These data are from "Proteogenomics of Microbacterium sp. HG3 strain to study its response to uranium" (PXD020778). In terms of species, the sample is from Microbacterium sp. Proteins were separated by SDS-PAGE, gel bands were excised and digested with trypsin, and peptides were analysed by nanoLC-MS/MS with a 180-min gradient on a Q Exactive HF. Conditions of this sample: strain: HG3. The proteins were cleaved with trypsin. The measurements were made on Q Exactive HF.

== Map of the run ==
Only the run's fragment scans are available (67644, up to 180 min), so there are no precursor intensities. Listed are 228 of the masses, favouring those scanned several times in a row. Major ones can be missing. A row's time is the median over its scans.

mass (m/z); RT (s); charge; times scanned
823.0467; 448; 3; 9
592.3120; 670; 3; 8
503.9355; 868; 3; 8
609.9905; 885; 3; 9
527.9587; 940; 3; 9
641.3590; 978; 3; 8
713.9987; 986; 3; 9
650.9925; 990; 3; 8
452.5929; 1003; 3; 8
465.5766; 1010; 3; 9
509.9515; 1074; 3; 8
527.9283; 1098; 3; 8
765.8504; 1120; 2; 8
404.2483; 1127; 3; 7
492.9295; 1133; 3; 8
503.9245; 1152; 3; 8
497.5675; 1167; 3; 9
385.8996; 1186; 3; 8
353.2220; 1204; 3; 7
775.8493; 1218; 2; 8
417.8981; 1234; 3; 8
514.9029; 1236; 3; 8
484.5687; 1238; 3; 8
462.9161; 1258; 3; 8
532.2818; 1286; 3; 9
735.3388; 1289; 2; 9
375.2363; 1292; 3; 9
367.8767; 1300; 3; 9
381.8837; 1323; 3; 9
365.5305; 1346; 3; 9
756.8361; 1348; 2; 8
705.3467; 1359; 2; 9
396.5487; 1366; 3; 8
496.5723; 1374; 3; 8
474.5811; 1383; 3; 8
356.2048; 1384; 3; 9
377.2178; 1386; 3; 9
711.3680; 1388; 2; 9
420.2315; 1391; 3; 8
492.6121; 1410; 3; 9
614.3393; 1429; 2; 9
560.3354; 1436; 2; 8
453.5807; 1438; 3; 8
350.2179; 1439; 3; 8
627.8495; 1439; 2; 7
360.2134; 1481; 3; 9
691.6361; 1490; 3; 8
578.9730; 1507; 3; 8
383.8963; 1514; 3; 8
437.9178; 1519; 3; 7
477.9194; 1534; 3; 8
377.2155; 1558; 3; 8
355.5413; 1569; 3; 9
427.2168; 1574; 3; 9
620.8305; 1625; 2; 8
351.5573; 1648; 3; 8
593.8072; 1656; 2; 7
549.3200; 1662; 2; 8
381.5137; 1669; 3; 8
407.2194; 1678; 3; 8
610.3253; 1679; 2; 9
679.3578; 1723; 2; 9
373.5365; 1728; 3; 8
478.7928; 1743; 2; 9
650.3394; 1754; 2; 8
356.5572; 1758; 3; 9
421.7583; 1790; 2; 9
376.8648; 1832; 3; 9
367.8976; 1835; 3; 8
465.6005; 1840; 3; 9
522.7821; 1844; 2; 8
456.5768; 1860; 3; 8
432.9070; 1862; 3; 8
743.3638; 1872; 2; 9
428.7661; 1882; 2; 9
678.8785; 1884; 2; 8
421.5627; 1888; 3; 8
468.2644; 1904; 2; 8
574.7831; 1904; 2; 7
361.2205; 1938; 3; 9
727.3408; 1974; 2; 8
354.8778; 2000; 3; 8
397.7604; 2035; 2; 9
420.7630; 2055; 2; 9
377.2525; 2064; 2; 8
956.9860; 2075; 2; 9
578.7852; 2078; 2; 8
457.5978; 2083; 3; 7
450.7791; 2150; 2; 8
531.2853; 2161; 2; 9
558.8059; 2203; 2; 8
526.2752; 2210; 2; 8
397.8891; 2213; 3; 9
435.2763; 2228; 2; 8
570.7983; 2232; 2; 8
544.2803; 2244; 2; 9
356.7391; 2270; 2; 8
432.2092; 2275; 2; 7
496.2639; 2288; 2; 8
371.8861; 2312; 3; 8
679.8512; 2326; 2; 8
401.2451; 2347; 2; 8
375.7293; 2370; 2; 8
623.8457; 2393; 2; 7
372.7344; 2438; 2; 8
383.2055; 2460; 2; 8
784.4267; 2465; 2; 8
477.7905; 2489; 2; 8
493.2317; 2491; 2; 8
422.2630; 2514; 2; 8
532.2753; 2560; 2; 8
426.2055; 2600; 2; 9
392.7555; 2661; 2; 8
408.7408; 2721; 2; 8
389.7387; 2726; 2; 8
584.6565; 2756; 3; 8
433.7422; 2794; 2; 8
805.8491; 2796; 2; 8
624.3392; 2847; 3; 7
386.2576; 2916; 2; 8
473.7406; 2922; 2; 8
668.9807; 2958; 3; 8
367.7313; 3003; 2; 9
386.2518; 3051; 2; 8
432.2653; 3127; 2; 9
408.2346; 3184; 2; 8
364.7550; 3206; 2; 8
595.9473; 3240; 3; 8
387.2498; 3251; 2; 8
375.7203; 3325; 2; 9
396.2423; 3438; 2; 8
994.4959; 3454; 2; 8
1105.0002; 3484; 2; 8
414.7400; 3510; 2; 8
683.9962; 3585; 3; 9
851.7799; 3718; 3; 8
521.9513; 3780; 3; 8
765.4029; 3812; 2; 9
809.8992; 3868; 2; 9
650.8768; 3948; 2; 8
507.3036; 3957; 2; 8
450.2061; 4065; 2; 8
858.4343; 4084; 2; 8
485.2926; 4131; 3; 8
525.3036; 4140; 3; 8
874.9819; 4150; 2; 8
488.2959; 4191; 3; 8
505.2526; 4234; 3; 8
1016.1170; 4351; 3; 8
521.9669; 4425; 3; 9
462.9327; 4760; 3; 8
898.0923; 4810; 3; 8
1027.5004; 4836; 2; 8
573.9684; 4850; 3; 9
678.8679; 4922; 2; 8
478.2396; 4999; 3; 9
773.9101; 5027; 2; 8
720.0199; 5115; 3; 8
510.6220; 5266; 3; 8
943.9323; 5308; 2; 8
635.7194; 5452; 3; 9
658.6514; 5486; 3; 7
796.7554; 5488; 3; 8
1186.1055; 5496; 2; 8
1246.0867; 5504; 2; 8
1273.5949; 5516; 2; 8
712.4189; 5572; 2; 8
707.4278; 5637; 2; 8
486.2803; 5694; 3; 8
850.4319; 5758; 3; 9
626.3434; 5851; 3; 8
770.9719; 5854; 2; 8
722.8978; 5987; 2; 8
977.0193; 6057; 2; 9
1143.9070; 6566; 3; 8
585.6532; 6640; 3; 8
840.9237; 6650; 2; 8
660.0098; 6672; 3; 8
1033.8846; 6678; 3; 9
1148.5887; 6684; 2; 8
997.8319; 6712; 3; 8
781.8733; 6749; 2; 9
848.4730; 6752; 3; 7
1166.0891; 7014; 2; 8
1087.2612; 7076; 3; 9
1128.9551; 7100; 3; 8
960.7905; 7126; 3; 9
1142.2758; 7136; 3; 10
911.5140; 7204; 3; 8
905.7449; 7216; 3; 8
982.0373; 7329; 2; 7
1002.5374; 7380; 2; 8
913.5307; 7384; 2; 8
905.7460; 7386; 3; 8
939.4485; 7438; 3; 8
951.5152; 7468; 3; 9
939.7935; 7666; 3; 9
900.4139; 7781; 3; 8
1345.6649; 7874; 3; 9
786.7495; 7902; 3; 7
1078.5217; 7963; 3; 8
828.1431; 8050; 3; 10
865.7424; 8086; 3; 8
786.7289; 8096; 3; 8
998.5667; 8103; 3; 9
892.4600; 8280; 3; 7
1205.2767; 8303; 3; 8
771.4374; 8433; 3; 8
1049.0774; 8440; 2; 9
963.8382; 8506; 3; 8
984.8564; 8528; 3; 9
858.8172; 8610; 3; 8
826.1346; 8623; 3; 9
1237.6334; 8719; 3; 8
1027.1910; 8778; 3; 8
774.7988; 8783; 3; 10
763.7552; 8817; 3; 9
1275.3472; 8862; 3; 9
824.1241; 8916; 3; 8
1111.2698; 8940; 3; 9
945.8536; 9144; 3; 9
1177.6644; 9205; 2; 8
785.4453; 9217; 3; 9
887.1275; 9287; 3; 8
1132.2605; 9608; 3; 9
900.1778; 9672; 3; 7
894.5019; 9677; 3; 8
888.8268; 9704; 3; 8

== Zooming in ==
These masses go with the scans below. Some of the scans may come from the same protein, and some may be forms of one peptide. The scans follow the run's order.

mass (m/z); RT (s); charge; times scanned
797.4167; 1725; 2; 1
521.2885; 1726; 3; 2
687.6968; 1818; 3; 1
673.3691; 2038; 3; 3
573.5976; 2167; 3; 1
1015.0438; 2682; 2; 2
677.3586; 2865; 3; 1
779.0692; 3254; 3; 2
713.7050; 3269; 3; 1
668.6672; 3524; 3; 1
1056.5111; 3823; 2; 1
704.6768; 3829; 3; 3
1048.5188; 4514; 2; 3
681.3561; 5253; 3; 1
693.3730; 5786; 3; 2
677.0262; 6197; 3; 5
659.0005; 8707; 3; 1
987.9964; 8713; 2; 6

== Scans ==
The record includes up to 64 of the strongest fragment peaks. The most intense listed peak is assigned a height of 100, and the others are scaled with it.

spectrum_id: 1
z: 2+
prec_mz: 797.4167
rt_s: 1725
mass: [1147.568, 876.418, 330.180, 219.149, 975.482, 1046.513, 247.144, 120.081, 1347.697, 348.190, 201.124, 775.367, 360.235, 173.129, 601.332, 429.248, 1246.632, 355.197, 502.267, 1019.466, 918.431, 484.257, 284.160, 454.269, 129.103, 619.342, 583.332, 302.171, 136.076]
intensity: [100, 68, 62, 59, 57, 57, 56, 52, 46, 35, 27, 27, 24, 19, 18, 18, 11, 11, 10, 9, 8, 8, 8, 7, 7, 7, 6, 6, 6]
Suggested sequence: FVTVTAVTGNEDGRK
Probability correct: 99%
Fragment assignments: 120.08 = imm F, 129.10 = y1-H2O, 173.13 = VT-CO internal, 201.12 = VT internal, 219.15 = a2, 247.14 = b2, 284.16 = TVT-H2O internal, 302.17 = TVT internal, 330.18 = b3-H2O, 348.19 = b3, 360.24 = y3, 429.25 = b4-H2O, 601.33 = b6-H2O, 619.34 = b6, 775.37 = y7, 876.42 = y8, 975.48 = y9, 1046.51 = y10, 1147.57 = y11, 1246.63 = y12, 1347.70 = y13

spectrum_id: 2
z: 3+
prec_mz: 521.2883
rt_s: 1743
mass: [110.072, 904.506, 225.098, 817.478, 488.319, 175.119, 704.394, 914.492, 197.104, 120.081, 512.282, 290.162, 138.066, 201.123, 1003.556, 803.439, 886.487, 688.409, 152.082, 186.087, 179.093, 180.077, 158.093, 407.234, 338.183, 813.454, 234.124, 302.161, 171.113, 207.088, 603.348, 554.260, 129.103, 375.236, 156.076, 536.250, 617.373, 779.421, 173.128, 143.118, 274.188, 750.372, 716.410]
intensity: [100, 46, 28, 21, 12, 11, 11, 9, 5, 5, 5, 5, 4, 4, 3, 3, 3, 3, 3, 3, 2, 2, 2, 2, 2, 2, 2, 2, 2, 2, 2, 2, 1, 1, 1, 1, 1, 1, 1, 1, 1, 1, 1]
Suggested sequence: LGQNFVVDANTVRK with an M+1 precursor
Probability correct: 70%
Also possible: KLGQNFVVDANTVR with an M+1 precursor, probability 5%
From: Ribosomal RNA small subunit methyltransferase A (rsmA, A0A2T7WGJ1, Microbacterium testaceum), if the peptide is right
Fragment assignments for the first candidate: 120.08 = imm F, 129.10 = y1-H2O, 143.12 = a2, 171.11 = b2, 617.37 = y5, 688.41 = y6, 803.44 = y7

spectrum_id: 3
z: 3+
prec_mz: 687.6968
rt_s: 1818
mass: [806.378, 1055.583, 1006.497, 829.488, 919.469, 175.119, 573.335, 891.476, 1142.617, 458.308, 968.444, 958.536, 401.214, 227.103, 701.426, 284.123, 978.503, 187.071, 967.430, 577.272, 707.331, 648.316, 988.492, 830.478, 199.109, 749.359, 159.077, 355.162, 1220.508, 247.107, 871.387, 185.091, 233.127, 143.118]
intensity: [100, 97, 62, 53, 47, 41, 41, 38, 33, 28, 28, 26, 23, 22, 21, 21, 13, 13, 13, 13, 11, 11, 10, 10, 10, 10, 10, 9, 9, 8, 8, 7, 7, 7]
Suggested sequence: RYQEATGISPEGAKDVIAR
Probability correct: 99%
Fragment assignments: 159.08 = TG internal, 175.12 = y1, 185.09 = SP internal, 187.07 = EG internal, 199.11 = PE-CO internal, 227.10 = PE internal, 284.12 = PEG internal, 355.16 = PEGA internal, 458.31 = y4, 573.34 = y5, 577.27 = b4, 648.32 = b5, 701.43 = y6, 749.36 = b6, 806.38 = b7, 829.49 = y8, 919.47 = b8, 958.54 = y9, 978.50 = a9, 988.49 = b9-H2O, 1006.50 = b9, 1055.58 = y10, 1142.62 = y11

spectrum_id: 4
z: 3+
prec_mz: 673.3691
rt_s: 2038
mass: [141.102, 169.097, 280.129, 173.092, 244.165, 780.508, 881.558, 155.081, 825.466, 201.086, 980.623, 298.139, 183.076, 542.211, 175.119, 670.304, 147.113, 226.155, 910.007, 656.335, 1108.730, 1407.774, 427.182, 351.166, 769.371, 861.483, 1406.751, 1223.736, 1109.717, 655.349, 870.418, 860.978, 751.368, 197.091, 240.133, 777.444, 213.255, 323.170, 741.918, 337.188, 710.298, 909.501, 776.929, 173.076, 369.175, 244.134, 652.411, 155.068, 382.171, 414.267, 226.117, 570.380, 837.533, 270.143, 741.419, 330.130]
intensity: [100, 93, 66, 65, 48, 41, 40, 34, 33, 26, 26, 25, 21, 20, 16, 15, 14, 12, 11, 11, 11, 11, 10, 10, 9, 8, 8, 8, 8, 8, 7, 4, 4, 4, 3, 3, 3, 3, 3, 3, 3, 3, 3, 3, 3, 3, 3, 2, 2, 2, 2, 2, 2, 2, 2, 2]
Suggested sequence: EAPAPAEEDKVTPLRGLPK
Probability correct: 99%
Fragment assignments: 141.10 = AP-CO internal, 147.11 = y1, 169.10 = AP internal, 173.09 = a2, 183.08 = b2-H2O, 201.09 = b2, 226.16 = y2-H2O, 240.13 = APA internal, 244.17 = y2, 270.14 = a3, 280.13 = b3-H2O, 298.14 = b3, 330.13 = AEE internal, 337.19 = APAP internal, 351.17 = b4-H2O, 369.18 = b4, 414.27 = y4, 427.18 = PAEE internal, 542.21 = PAEED internal, 570.38 = y5, 670.30 = PAEEDK internal, 741.42 = y13^2, 741.92 = y13^2 iso1, 776.93 = y14^2, 780.51 = y7, 825.47 = y15^2, 860.98 = y16^2, 881.56 = y8, 909.50 = y17^2, 980.62 = y9, 1108.73 = y10, 1223.74 = y11

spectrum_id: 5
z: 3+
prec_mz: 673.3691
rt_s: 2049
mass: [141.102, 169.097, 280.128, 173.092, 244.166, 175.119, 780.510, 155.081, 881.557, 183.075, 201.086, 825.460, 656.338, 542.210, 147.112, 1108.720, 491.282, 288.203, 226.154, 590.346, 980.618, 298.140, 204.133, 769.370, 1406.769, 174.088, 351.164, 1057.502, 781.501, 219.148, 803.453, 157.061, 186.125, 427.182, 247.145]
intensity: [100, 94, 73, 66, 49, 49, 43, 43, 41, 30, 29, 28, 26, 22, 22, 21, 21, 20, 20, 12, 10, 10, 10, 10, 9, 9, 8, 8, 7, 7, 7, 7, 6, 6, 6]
The same precursor as scan 4 and at about the same time. Recurring here: scan 4's b3, y1, y2, y7, y8, y9, y10 and y15^2.
Suggested sequence: EAPAPAEEDKVTPLRGLPK
Probability correct: 99%
Fragment assignments: 141.10 = AP-CO internal, 147.11 = y1, 169.10 = AP internal, 173.09 = a2, 183.08 = b2-H2O, 201.09 = b2, 226.15 = y2-H2O, 244.17 = y2, 280.13 = b3-H2O, 298.14 = b3, 351.16 = b4-H2O, 427.18 = PAEE internal, 542.21 = PAEED internal, 780.51 = y7, 825.46 = y15^2, 881.56 = y8, 980.62 = y9, 1108.72 = y10

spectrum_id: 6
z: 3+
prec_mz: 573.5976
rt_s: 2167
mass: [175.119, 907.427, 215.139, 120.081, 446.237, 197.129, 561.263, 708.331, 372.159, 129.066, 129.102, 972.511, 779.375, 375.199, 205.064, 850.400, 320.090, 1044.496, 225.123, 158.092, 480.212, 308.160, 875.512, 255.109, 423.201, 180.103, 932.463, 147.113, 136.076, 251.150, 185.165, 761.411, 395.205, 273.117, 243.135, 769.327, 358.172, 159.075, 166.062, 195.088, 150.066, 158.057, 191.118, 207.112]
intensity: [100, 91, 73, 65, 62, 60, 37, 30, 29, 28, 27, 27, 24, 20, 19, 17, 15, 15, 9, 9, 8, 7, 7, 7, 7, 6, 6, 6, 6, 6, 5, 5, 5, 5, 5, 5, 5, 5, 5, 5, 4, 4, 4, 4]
Suggested sequence: EIM(ox)GDIHGAAFDAAER
Probability correct: 99%
Fragment assignments: 120.08 = imm F, 129.07 = GA internal, 158.09 = y1-NH3, 175.12 = y1, 195.09 = HG internal, 205.06 = M(ox)G internal, 215.14 = a2, 225.12 = b2-H2O, 243.14 = b2, 251.15 = IH internal, 320.09 = M(ox)GD internal, 358.17 = y3-NH3, 372.16 = b3-H2O, 375.20 = y3, 423.20 = GDIH internal, 446.24 = y4, 561.26 = y5, 708.33 = y6, 779.38 = y7, 850.40 = y8, 907.43 = y9, 1044.50 = y10

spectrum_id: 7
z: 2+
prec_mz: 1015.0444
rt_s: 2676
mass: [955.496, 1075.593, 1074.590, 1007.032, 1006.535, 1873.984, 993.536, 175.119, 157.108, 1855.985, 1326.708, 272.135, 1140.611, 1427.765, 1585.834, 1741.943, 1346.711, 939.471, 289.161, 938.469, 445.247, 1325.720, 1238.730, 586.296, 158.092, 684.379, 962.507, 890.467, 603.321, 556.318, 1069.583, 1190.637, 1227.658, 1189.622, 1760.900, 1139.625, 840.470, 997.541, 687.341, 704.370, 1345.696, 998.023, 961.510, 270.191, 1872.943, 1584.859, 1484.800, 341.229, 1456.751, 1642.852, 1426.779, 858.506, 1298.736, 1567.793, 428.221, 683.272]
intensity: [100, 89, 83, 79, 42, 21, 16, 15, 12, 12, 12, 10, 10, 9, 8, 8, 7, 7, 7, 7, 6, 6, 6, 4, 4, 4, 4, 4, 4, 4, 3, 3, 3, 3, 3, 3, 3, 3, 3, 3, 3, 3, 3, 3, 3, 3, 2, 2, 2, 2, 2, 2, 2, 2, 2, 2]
Suggested sequence: RLASQQGVDLASVTGTGVGGR
Probability correct: 99%
From: Dihydrolipoamide acetyltransferase component of pyruvate dehydrogenase complex (MLI01_19820, A0A4Y4BAF7, Microbacterium maritypicum)
Fragment assignments: 157.11 = y1-H2O, 158.09 = y1-NH3, 175.12 = y1, 270.19 = b2, 272.14 = y3-NH3, 289.16 = y3, 341.23 = b3, 428.22 = y5-NH3, 445.25 = y5, 556.32 = b5, 586.30 = y7-NH3, 603.32 = y7, 684.38 = b6, 687.34 = y8-NH3, 704.37 = y8, 840.47 = b8, 890.47 = y10, 938.47 = b9-NH3, 939.47 = b9-NH3 iso1, 955.50 = b9, 961.51 = y11, 1006.54 = p-NH3^2, 1007.03 = p-NH3^2 iso1, 1074.59 = y12, 1075.59 = y12 iso1, 1139.63 = b11, 1189.62 = y13, 1325.72 = b13, 1345.70 = y15, 1426.78 = b14, 1456.75 = y16-NH3, 1567.79 = b16-NH3, 1584.86 = b16, 1855.99 = y20-NH3, 1872.94 = y20

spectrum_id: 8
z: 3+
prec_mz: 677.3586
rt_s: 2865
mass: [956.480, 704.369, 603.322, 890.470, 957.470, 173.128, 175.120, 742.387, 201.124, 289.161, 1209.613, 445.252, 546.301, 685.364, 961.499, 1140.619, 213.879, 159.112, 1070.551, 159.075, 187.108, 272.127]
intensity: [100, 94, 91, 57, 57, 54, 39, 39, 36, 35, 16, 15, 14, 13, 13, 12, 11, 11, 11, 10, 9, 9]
Compared with scan 7, the neutral mass is about 0.98 Da heavier. The peaks in common include that scan's y1, y3, y5, y7, y8, y10 and y11. Moved by the same mass: scan 7's b6 to 685.36, b9 to 956.48.
Suggested sequence: RLASQQ(deam)GVDLASVTGTGVGGR
Probability correct: 50%
Also possible: RLASQ(deam)QGVDLASVTGTGVGGR, probability 45%
From: Dihydrolipoamide acetyltransferase component of pyruvate dehydrogenase complex (MLI01_19820, A0A4Y4BAF7, Microbacterium maritypicum)
Fragment assignments for the first candidate: 159.08 = AS internal, 159.11 = SV-CO internal, 173.13 = VT-CO internal, 175.12 = y1, 187.11 = SV internal, 201.12 = VT internal, 272.13 = GVD internal, 289.16 = y3, 445.25 = y5, 546.30 = y6, 603.32 = y7, 685.36 = b6, 704.37 = y8, 742.39 = b7, 890.47 = y10, 956.48 = b9, 961.50 = y11, 1209.61 = b12-H2O

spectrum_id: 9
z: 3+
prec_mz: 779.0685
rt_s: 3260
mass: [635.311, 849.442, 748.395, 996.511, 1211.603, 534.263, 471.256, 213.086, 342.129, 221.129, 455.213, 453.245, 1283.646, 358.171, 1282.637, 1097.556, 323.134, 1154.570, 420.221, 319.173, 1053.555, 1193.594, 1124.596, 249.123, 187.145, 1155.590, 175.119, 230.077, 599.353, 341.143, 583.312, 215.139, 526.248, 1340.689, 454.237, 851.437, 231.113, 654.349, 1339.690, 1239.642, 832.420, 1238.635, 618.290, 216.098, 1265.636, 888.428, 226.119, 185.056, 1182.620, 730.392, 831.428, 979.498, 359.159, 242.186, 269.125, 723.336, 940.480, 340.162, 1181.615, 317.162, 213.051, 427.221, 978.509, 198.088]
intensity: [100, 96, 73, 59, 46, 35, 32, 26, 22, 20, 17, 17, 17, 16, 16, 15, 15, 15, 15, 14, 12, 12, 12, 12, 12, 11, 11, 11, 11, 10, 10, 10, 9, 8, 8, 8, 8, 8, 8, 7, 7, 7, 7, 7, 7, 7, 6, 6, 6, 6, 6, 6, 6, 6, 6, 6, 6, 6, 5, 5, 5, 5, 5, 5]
Suggested sequence: DNKLKPDELAGGTFTLTNTGSR
Probability correct: 99%
From: Dihydrolipoamide acetyltransferase component of pyruvate dehydrogenase complex (MLI01_19820, A0A4Y4BAF7, Microbacterium maritypicum)
Fragment assignments: 175.12 = y1, 187.15 = TL-CO internal, 198.09 = TN-H2O internal, 213.05 = b2-NH3, 213.09 = PD internal, 215.14 = TL internal, 216.10 = TN internal, 221.13 = TF-CO internal, 230.08 = b2, 231.11 = TF-H2O internal, 242.19 = KL internal, 249.12 = TF internal, 319.17 = y3, 340.16 = b3-H2O, 341.14 = b3-NH3, 342.13 = PDE internal, 358.17 = b3, 420.22 = y4, 453.25 = b4-H2O, 455.21 = PDEL internal, 471.26 = b4, 526.25 = PDELA internal, 534.26 = y5, 599.35 = b5, 618.29 = y6-NH3, 635.31 = y6, 748.40 = y7, 831.43 = y8-H2O, 832.42 = y8-NH3, 849.44 = y8, 940.48 = b8, 978.51 = y9-H2O, 996.51 = y9, 1053.56 = b9, 1097.56 = y10, 1124.60 = b10, 1154.57 = y11, 1181.62 = b11, 1182.62 = b11 iso1, 1193.59 = y12-H2O, 1211.60 = y12, 1238.64 = b12, 1239.64 = b12 iso1, 1282.64 = y13, 1283.65 = y13 iso1, 1339.69 = b13, 1340.69 = b13 iso1

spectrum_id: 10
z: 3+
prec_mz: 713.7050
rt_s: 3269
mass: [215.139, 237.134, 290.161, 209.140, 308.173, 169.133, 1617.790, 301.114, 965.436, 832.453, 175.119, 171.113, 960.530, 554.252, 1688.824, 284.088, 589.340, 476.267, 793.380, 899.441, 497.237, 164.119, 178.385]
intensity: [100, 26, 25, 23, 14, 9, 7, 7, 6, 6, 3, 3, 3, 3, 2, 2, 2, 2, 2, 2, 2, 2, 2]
Suggested sequence: HVAPALGWKPNAEGPVQGDPV
Probability correct: 90%
Fragment assignments: 171.11 = VA internal, 209.14 = a2, 215.14 = y2, 237.13 = b2, 290.16 = b3-H2O, 301.11 = QGD internal, 308.17 = b3, 476.27 = b5, 497.24 = y5-H2O, 589.34 = b6, 832.45 = b8, 960.53 = b9

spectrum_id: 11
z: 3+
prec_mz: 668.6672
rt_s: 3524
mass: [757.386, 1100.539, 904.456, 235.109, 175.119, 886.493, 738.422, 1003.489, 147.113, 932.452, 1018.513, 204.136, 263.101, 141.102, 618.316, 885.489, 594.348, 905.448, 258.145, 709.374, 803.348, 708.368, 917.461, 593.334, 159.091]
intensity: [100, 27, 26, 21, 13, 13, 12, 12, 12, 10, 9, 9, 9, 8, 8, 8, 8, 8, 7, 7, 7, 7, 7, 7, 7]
Suggested sequence: RVTGVEDFPADNEWIQK
Probability correct: 90%
Fragment assignments: 147.11 = y1, 159.09 = imm W, 235.11 = DF-CO internal, 258.15 = y2-NH3, 263.10 = DF internal, 757.39 = b7, 904.46 = b8, 932.45 = y7, 1003.49 = y8, 1100.54 = y9

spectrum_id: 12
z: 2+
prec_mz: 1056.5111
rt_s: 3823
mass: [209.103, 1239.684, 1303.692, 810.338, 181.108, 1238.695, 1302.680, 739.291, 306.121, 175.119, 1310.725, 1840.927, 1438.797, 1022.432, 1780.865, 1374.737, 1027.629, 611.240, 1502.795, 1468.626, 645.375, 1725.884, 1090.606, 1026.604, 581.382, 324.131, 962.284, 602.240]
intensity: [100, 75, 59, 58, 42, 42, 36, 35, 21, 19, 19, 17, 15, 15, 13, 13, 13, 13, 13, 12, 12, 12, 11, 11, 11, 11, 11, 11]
Suggested sequence: HADGTEGAAPDGAFVAPM(ox)LLR
Probability correct: 90%
Fragment assignments: 175.12 = y1, 181.11 = a2, 209.10 = b2, 306.12 = b3-H2O, 324.13 = b3, 611.24 = b6, 645.38 = y5, 739.29 = b8, 810.34 = b9, 1026.60 = y10-CH4SO, 1090.61 = y10, 1238.70 = y12-CH4SO, 1302.68 = y12

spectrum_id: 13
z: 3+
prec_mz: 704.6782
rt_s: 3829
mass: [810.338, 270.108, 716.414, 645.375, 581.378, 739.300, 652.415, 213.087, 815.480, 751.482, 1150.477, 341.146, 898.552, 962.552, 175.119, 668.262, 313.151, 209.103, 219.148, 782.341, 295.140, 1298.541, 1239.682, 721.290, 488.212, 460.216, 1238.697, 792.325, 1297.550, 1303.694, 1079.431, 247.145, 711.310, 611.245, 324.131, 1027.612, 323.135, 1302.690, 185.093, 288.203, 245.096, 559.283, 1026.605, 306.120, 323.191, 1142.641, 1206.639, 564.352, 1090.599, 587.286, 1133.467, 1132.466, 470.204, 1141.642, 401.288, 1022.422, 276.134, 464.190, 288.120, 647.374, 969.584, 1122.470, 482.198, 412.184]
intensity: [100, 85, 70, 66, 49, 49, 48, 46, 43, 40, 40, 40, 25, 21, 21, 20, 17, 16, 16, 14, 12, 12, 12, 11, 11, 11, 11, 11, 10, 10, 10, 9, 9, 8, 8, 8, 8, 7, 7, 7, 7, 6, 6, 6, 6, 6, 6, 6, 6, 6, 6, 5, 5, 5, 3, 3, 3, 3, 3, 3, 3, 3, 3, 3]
Same neutral mass as scan 12, at another charge and at about the same time. Recurring here: that scan's b3, b6, b8, b9, y1, y5, y10 and y12.
Suggested sequence: HADGTEGAAPDGAFVAPM(ox)LLR
Probability correct: 99%
Fragment assignments: 175.12 = y1, 185.09 = PD-CO internal, 209.10 = b2, 213.09 = PD internal, 219.15 = FV-CO internal, 245.10 = PM(ox) internal, 247.15 = FV internal, 270.11 = PDG internal, 276.13 = GAF internal, 288.12 = GTE internal, 288.20 = y2, 306.12 = b6^2, 323.19 = y5^2, 324.13 = b3, 341.15 = APDG internal, 401.29 = y3, 464.19 = b5-H2O, 482.20 = b5, 488.21 = PDGAF internal, 581.38 = y5-CH4SO, 587.29 = PDGAFV internal, 611.25 = b6, 645.38 = y5, 652.42 = y6-CH4SO, 668.26 = b7, 711.31 = a8, 716.41 = y6, 721.29 = b8-H2O, 739.30 = b8, 751.48 = y7-CH4SO, 782.34 = a9, 792.33 = b9-H2O, 810.34 = b9, 815.48 = y7, 898.55 = y8-CH4SO, 962.55 = y8, 969.58 = y9-CH4SO, 1022.42 = b11, 1026.61 = y10-CH4SO, 1027.61 = y10-CH4SO iso1, 1079.43 = b12, 1090.60 = y10, 1132.47 = b13-H2O, 1133.47 = b13-H2O iso1, 1141.64 = y11-CH4SO, 1142.64 = y11-CH4SO iso1, 1150.48 = b13, 1238.70 = y12-CH4SO, 1297.55 = b14, 1302.69 = y12, 1303.69 = y12 iso1

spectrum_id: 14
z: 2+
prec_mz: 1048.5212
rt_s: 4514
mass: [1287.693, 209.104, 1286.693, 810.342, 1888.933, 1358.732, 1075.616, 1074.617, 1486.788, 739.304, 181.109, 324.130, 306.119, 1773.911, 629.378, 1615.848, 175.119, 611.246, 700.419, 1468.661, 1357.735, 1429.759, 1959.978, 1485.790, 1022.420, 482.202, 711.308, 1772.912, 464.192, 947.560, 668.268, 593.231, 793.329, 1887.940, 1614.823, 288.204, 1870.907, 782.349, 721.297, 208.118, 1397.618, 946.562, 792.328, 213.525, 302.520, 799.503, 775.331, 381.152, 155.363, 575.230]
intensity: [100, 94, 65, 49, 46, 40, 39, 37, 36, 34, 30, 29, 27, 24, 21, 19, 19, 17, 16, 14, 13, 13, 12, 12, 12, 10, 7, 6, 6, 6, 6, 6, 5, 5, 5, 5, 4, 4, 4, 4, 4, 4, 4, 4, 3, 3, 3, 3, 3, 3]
Against scan 12, the neutral mass is about 15.98 Da lighter. The peaks in common include scan 12's b2, b3, b6, b8, b9 and y1. Shifted by that mass: that scan's y10 to 1074.62, y12 to 1286.69.
Suggested sequence: HADGTEGAAPDGAFVAPMLLR
Probability correct: 90%
Fragment assignments: 175.12 = y1, 181.11 = a2, 209.10 = b2, 288.20 = y2, 306.12 = b3-H2O, 324.13 = b3, 381.15 = b4, 464.19 = b5-H2O, 482.20 = b5, 593.23 = b6-H2O, 611.25 = b6, 629.38 = y5, 668.27 = b7, 700.42 = y6, 711.31 = a8, 721.30 = b8-H2O, 739.30 = b8, 782.35 = a9, 792.33 = b9-H2O, 810.34 = b9, 946.56 = y8, 1022.42 = b11, 1074.62 = y10, 1075.62 = y10 iso1, 1286.69 = y12, 1287.69 = y12 iso1, 1357.74 = y13, 1485.79 = y15, 1614.82 = y16, 1772.91 = y18, 1870.91 = y19-NH3, 1887.94 = y19

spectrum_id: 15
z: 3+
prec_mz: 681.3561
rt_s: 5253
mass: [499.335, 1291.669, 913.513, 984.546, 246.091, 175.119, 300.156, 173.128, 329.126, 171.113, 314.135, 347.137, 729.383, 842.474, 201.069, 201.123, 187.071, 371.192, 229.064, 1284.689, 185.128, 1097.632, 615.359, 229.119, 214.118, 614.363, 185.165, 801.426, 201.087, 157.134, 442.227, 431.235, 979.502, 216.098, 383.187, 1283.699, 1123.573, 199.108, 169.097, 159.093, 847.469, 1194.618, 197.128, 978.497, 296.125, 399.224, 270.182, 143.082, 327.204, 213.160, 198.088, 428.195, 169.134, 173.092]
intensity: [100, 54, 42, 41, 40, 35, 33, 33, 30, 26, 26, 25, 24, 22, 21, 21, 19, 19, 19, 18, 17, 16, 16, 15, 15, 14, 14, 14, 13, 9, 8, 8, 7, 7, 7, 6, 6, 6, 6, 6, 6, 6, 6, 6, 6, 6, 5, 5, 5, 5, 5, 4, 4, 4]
Suggested sequence: MNTVEALGELAALDDPKVR
Probability correct: 99%
Fragment assignments: 143.08 = AA internal, 157.13 = AL-CO internal, 171.11 = LG internal, 173.09 = EA-CO internal, 173.13 = TV-CO internal, 175.12 = y1, 185.13 = AL internal, 187.07 = GE internal, 198.09 = NT-H2O internal, 201.09 = EA internal, 201.12 = TV internal, 216.10 = NT internal, 229.06 = b2-NH3, 229.12 = VE internal, 246.09 = b2, 300.16 = VEA internal, 329.13 = b3-H2O, 347.14 = b3, 371.19 = EALG internal, 428.20 = b4-H2O, 499.34 = y4, 614.36 = y5, 729.38 = y6, 842.47 = y7, 913.51 = y8, 984.55 = y9, 1097.63 = y10, 1283.70 = y12

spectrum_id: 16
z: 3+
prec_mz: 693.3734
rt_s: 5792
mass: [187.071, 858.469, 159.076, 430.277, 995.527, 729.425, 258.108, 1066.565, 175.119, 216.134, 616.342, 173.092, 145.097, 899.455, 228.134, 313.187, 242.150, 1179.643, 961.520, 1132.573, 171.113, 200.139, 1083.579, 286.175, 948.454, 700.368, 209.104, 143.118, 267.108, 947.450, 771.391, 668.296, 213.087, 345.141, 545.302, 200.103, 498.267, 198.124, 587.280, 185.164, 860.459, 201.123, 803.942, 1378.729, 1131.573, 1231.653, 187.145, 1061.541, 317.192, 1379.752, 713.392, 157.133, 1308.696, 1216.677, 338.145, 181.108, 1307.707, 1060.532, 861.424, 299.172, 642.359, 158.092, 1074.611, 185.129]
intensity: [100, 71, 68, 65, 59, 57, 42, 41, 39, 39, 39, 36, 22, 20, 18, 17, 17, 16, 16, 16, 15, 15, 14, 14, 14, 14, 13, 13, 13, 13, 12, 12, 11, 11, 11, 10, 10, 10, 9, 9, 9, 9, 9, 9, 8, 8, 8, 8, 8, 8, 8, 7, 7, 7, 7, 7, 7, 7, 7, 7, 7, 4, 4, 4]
Suggested sequence: DAASKNIAQIAHEIADLAAR
Probability correct: 99%
From: Dihydrolipoamide acetyltransferase component of pyruvate dehydrogenase complex (MLI01_19820, A0A4Y4BAF7, Microbacterium maritypicum)
Fragment assignments: 157.13 = IA-CO internal, 158.09 = y1-NH3, 159.08 = a2, 175.12 = y1, 181.11 = AH-CO internal, 185.13 = IA internal, 187.07 = b2, 198.12 = SK-H2O internal, 200.10 = AQ internal, 200.14 = NI-CO internal, 209.10 = AH internal, 216.13 = SK internal, 228.13 = NI internal, 242.15 = QI internal, 258.11 = b3, 267.11 = HE internal, 299.17 = NIA internal, 313.19 = IAQ internal, 317.19 = y3, 338.15 = AHE internal, 345.14 = b4, 430.28 = y4, 498.27 = y9^2, 545.30 = y5, 587.28 = b6, 616.34 = y6, 700.37 = b7, 729.43 = y7, 858.47 = y8, 899.46 = b9, 995.53 = y9, 1066.57 = y10, 1083.58 = b11, 1179.64 = y11, 1307.71 = y12
Probable second peptide in the scan: TALVEEGFVALSC(cam)GAFHIR, 3+, precursor 693.02. Ions: 173.09 = b2, 286.18 = b3, 947.45 = y8, 1060.53 = y9, 1131.57 = y10

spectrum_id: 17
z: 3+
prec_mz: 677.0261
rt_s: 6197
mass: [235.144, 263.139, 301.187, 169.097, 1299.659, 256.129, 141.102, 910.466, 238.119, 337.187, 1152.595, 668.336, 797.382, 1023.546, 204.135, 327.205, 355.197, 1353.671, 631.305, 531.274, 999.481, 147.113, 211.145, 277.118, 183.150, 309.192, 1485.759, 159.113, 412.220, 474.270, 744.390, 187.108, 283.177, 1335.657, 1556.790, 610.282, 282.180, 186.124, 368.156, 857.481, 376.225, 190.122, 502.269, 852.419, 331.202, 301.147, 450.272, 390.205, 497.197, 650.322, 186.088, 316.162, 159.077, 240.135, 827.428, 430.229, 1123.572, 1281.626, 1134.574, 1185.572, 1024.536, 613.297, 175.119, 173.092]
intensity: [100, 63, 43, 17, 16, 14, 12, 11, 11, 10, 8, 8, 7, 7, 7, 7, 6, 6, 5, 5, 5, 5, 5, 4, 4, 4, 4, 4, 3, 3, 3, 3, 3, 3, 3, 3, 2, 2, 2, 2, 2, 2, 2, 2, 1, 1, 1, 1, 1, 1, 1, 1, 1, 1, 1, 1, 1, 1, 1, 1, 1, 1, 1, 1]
Suggested sequence: YVLPASVFEILEHTEPGK
Probability correct: 99%
Fragment assignments: 141.10 = PA-CO internal, 147.11 = y1, 159.08 = AS internal, 169.10 = PA internal, 183.15 = LP-CO internal, 186.12 = y2-H2O, 187.11 = y2-NH3, 204.14 = y2, 211.15 = LP internal, 235.14 = a2, 238.12 = PAS-H2O internal, 256.13 = PAS internal, 263.14 = b2, 277.12 = FE internal, 282.18 = LPA internal, 283.18 = y3-H2O, 301.19 = y3, 355.20 = PASV internal, 368.16 = EHT internal, 376.23 = b3, 390.21 = FEI internal, 412.22 = y4-H2O, 430.23 = y4, 497.20 = EHTE internal, 502.27 = PASVF internal, 531.27 = y5, 631.31 = PASVFE internal, 668.34 = y6, 797.38 = y7, 827.43 = y15^2, 910.47 = y8, 1023.55 = y9, 1134.57 = y10-H2O, 1152.60 = y10, 1299.66 = y11, 1485.76 = y13, 1556.79 = y14

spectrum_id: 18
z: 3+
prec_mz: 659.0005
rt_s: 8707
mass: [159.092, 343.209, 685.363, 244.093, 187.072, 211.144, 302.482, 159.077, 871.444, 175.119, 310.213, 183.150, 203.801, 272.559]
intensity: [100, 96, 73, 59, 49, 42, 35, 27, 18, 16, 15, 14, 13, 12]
Suggested sequence: DAGAPLVFWFWGGIDPAR
Probability correct: 90%
Fragment assignments: 159.08 = a2, 159.09 = imm W, 175.12 = y1, 183.15 = PL-CO internal, 187.07 = b2, 211.14 = PL internal, 244.09 = b3, 310.21 = PLV internal, 343.21 = y3, 685.36 = y7, 871.44 = y8

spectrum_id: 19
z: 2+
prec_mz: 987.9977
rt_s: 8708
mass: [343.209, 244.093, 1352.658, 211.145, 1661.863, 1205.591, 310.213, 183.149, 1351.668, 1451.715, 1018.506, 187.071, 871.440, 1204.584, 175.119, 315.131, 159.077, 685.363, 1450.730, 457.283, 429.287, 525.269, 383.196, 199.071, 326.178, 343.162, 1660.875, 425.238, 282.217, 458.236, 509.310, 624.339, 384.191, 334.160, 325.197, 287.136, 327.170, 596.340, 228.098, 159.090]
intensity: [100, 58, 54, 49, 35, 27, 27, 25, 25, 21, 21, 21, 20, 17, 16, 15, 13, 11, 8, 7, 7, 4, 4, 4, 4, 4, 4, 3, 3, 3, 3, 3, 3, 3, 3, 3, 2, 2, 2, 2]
Same neutral mass as scan 18, in a different charge state and at about the same time. Shared peaks include that scan's b2, b3, y1, y3, y7 and y8.
Suggested sequence: DAGAPLVFWFWGGIDPAR
Probability correct: 99%
Fragment assignments: 159.08 = a2, 159.09 = imm W, 175.12 = y1, 183.15 = PL-CO internal, 187.07 = b2, 211.15 = PL internal, 244.09 = b3, 287.14 = a4, 310.21 = PLV internal, 315.13 = b4, 325.20 = y3-H2O, 326.18 = y3-NH3, 343.16 = GGID internal, 343.21 = y3, 383.20 = GIDP internal, 457.28 = PLVF internal, 458.24 = y4, 525.27 = b6, 596.34 = a7, 624.34 = b7, 685.36 = y7, 871.44 = y8, 1018.51 = y9, 1204.58 = y10, 1351.67 = y11, 1450.73 = y12, 1660.88 = y14

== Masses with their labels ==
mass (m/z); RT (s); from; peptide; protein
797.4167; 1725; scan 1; FVTVTAVTGNEDGRK; -
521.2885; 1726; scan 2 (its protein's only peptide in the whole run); LGQNFVVDANTVRK with an M+1 precursor (uncertain); rsmA, if the peptide is right (rests on one peptide)
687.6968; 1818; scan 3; RYQEATGISPEGAKDVIAR; -
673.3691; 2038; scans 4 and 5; EAPAPAEEDKVTPLRGLPK; -
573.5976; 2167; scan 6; EIM(ox)GDIHGAAFDAAER; -
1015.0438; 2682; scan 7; RLASQQGVDLASVTGTGVGGR; Dihydrolipoamide acetyltransferase component of pyruvate dehydrogenase complex (A0A4Y4BAF7)
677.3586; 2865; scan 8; RLASQQ(deam)GVDLASVTGTGVGGR (site uncertain); Dihydrolipoamide acetyltransferase component of pyruvate dehydrogenase complex (A0A4Y4BAF7)
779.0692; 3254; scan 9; DNKLKPDELAGGTFTLTNTGSR; Dihydrolipoamide acetyltransferase component of pyruvate dehydrogenase complex (A0A4Y4BAF7)
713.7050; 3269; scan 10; HVAPALGWKPNAEGPVQGDPV; -
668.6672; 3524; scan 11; RVTGVEDFPADNEWIQK; -
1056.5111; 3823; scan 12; HADGTEGAAPDGAFVAPM(ox)LLR; -
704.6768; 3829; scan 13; HADGTEGAAPDGAFVAPM(ox)LLR; -
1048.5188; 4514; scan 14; HADGTEGAAPDGAFVAPMLLR; -
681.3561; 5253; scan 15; MNTVEALGELAALDDPKVR; -
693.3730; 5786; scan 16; DAASKNIAQIAHEIADLAAR; Dihydrolipoamide acetyltransferase component of pyruvate dehydrogenase complex (A0A4Y4BAF7)
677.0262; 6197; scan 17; YVLPASVFEILEHTEPGK; -
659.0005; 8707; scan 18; DAGAPLVFWFWGGIDPAR; -
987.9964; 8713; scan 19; DAGAPLVFWFWGGIDPAR; -

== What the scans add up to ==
- Scans 7, 8, 9 and 16: 3 peptides of Dihydrolipoamide acetyltransferase component of pyruvate dehydrogenase complex (MLI01_19820, A0A4Y4BAF7, Microbacterium maritypicum). These scans cover residues 300-320, 464-483 and 486-507 of its 588 residues.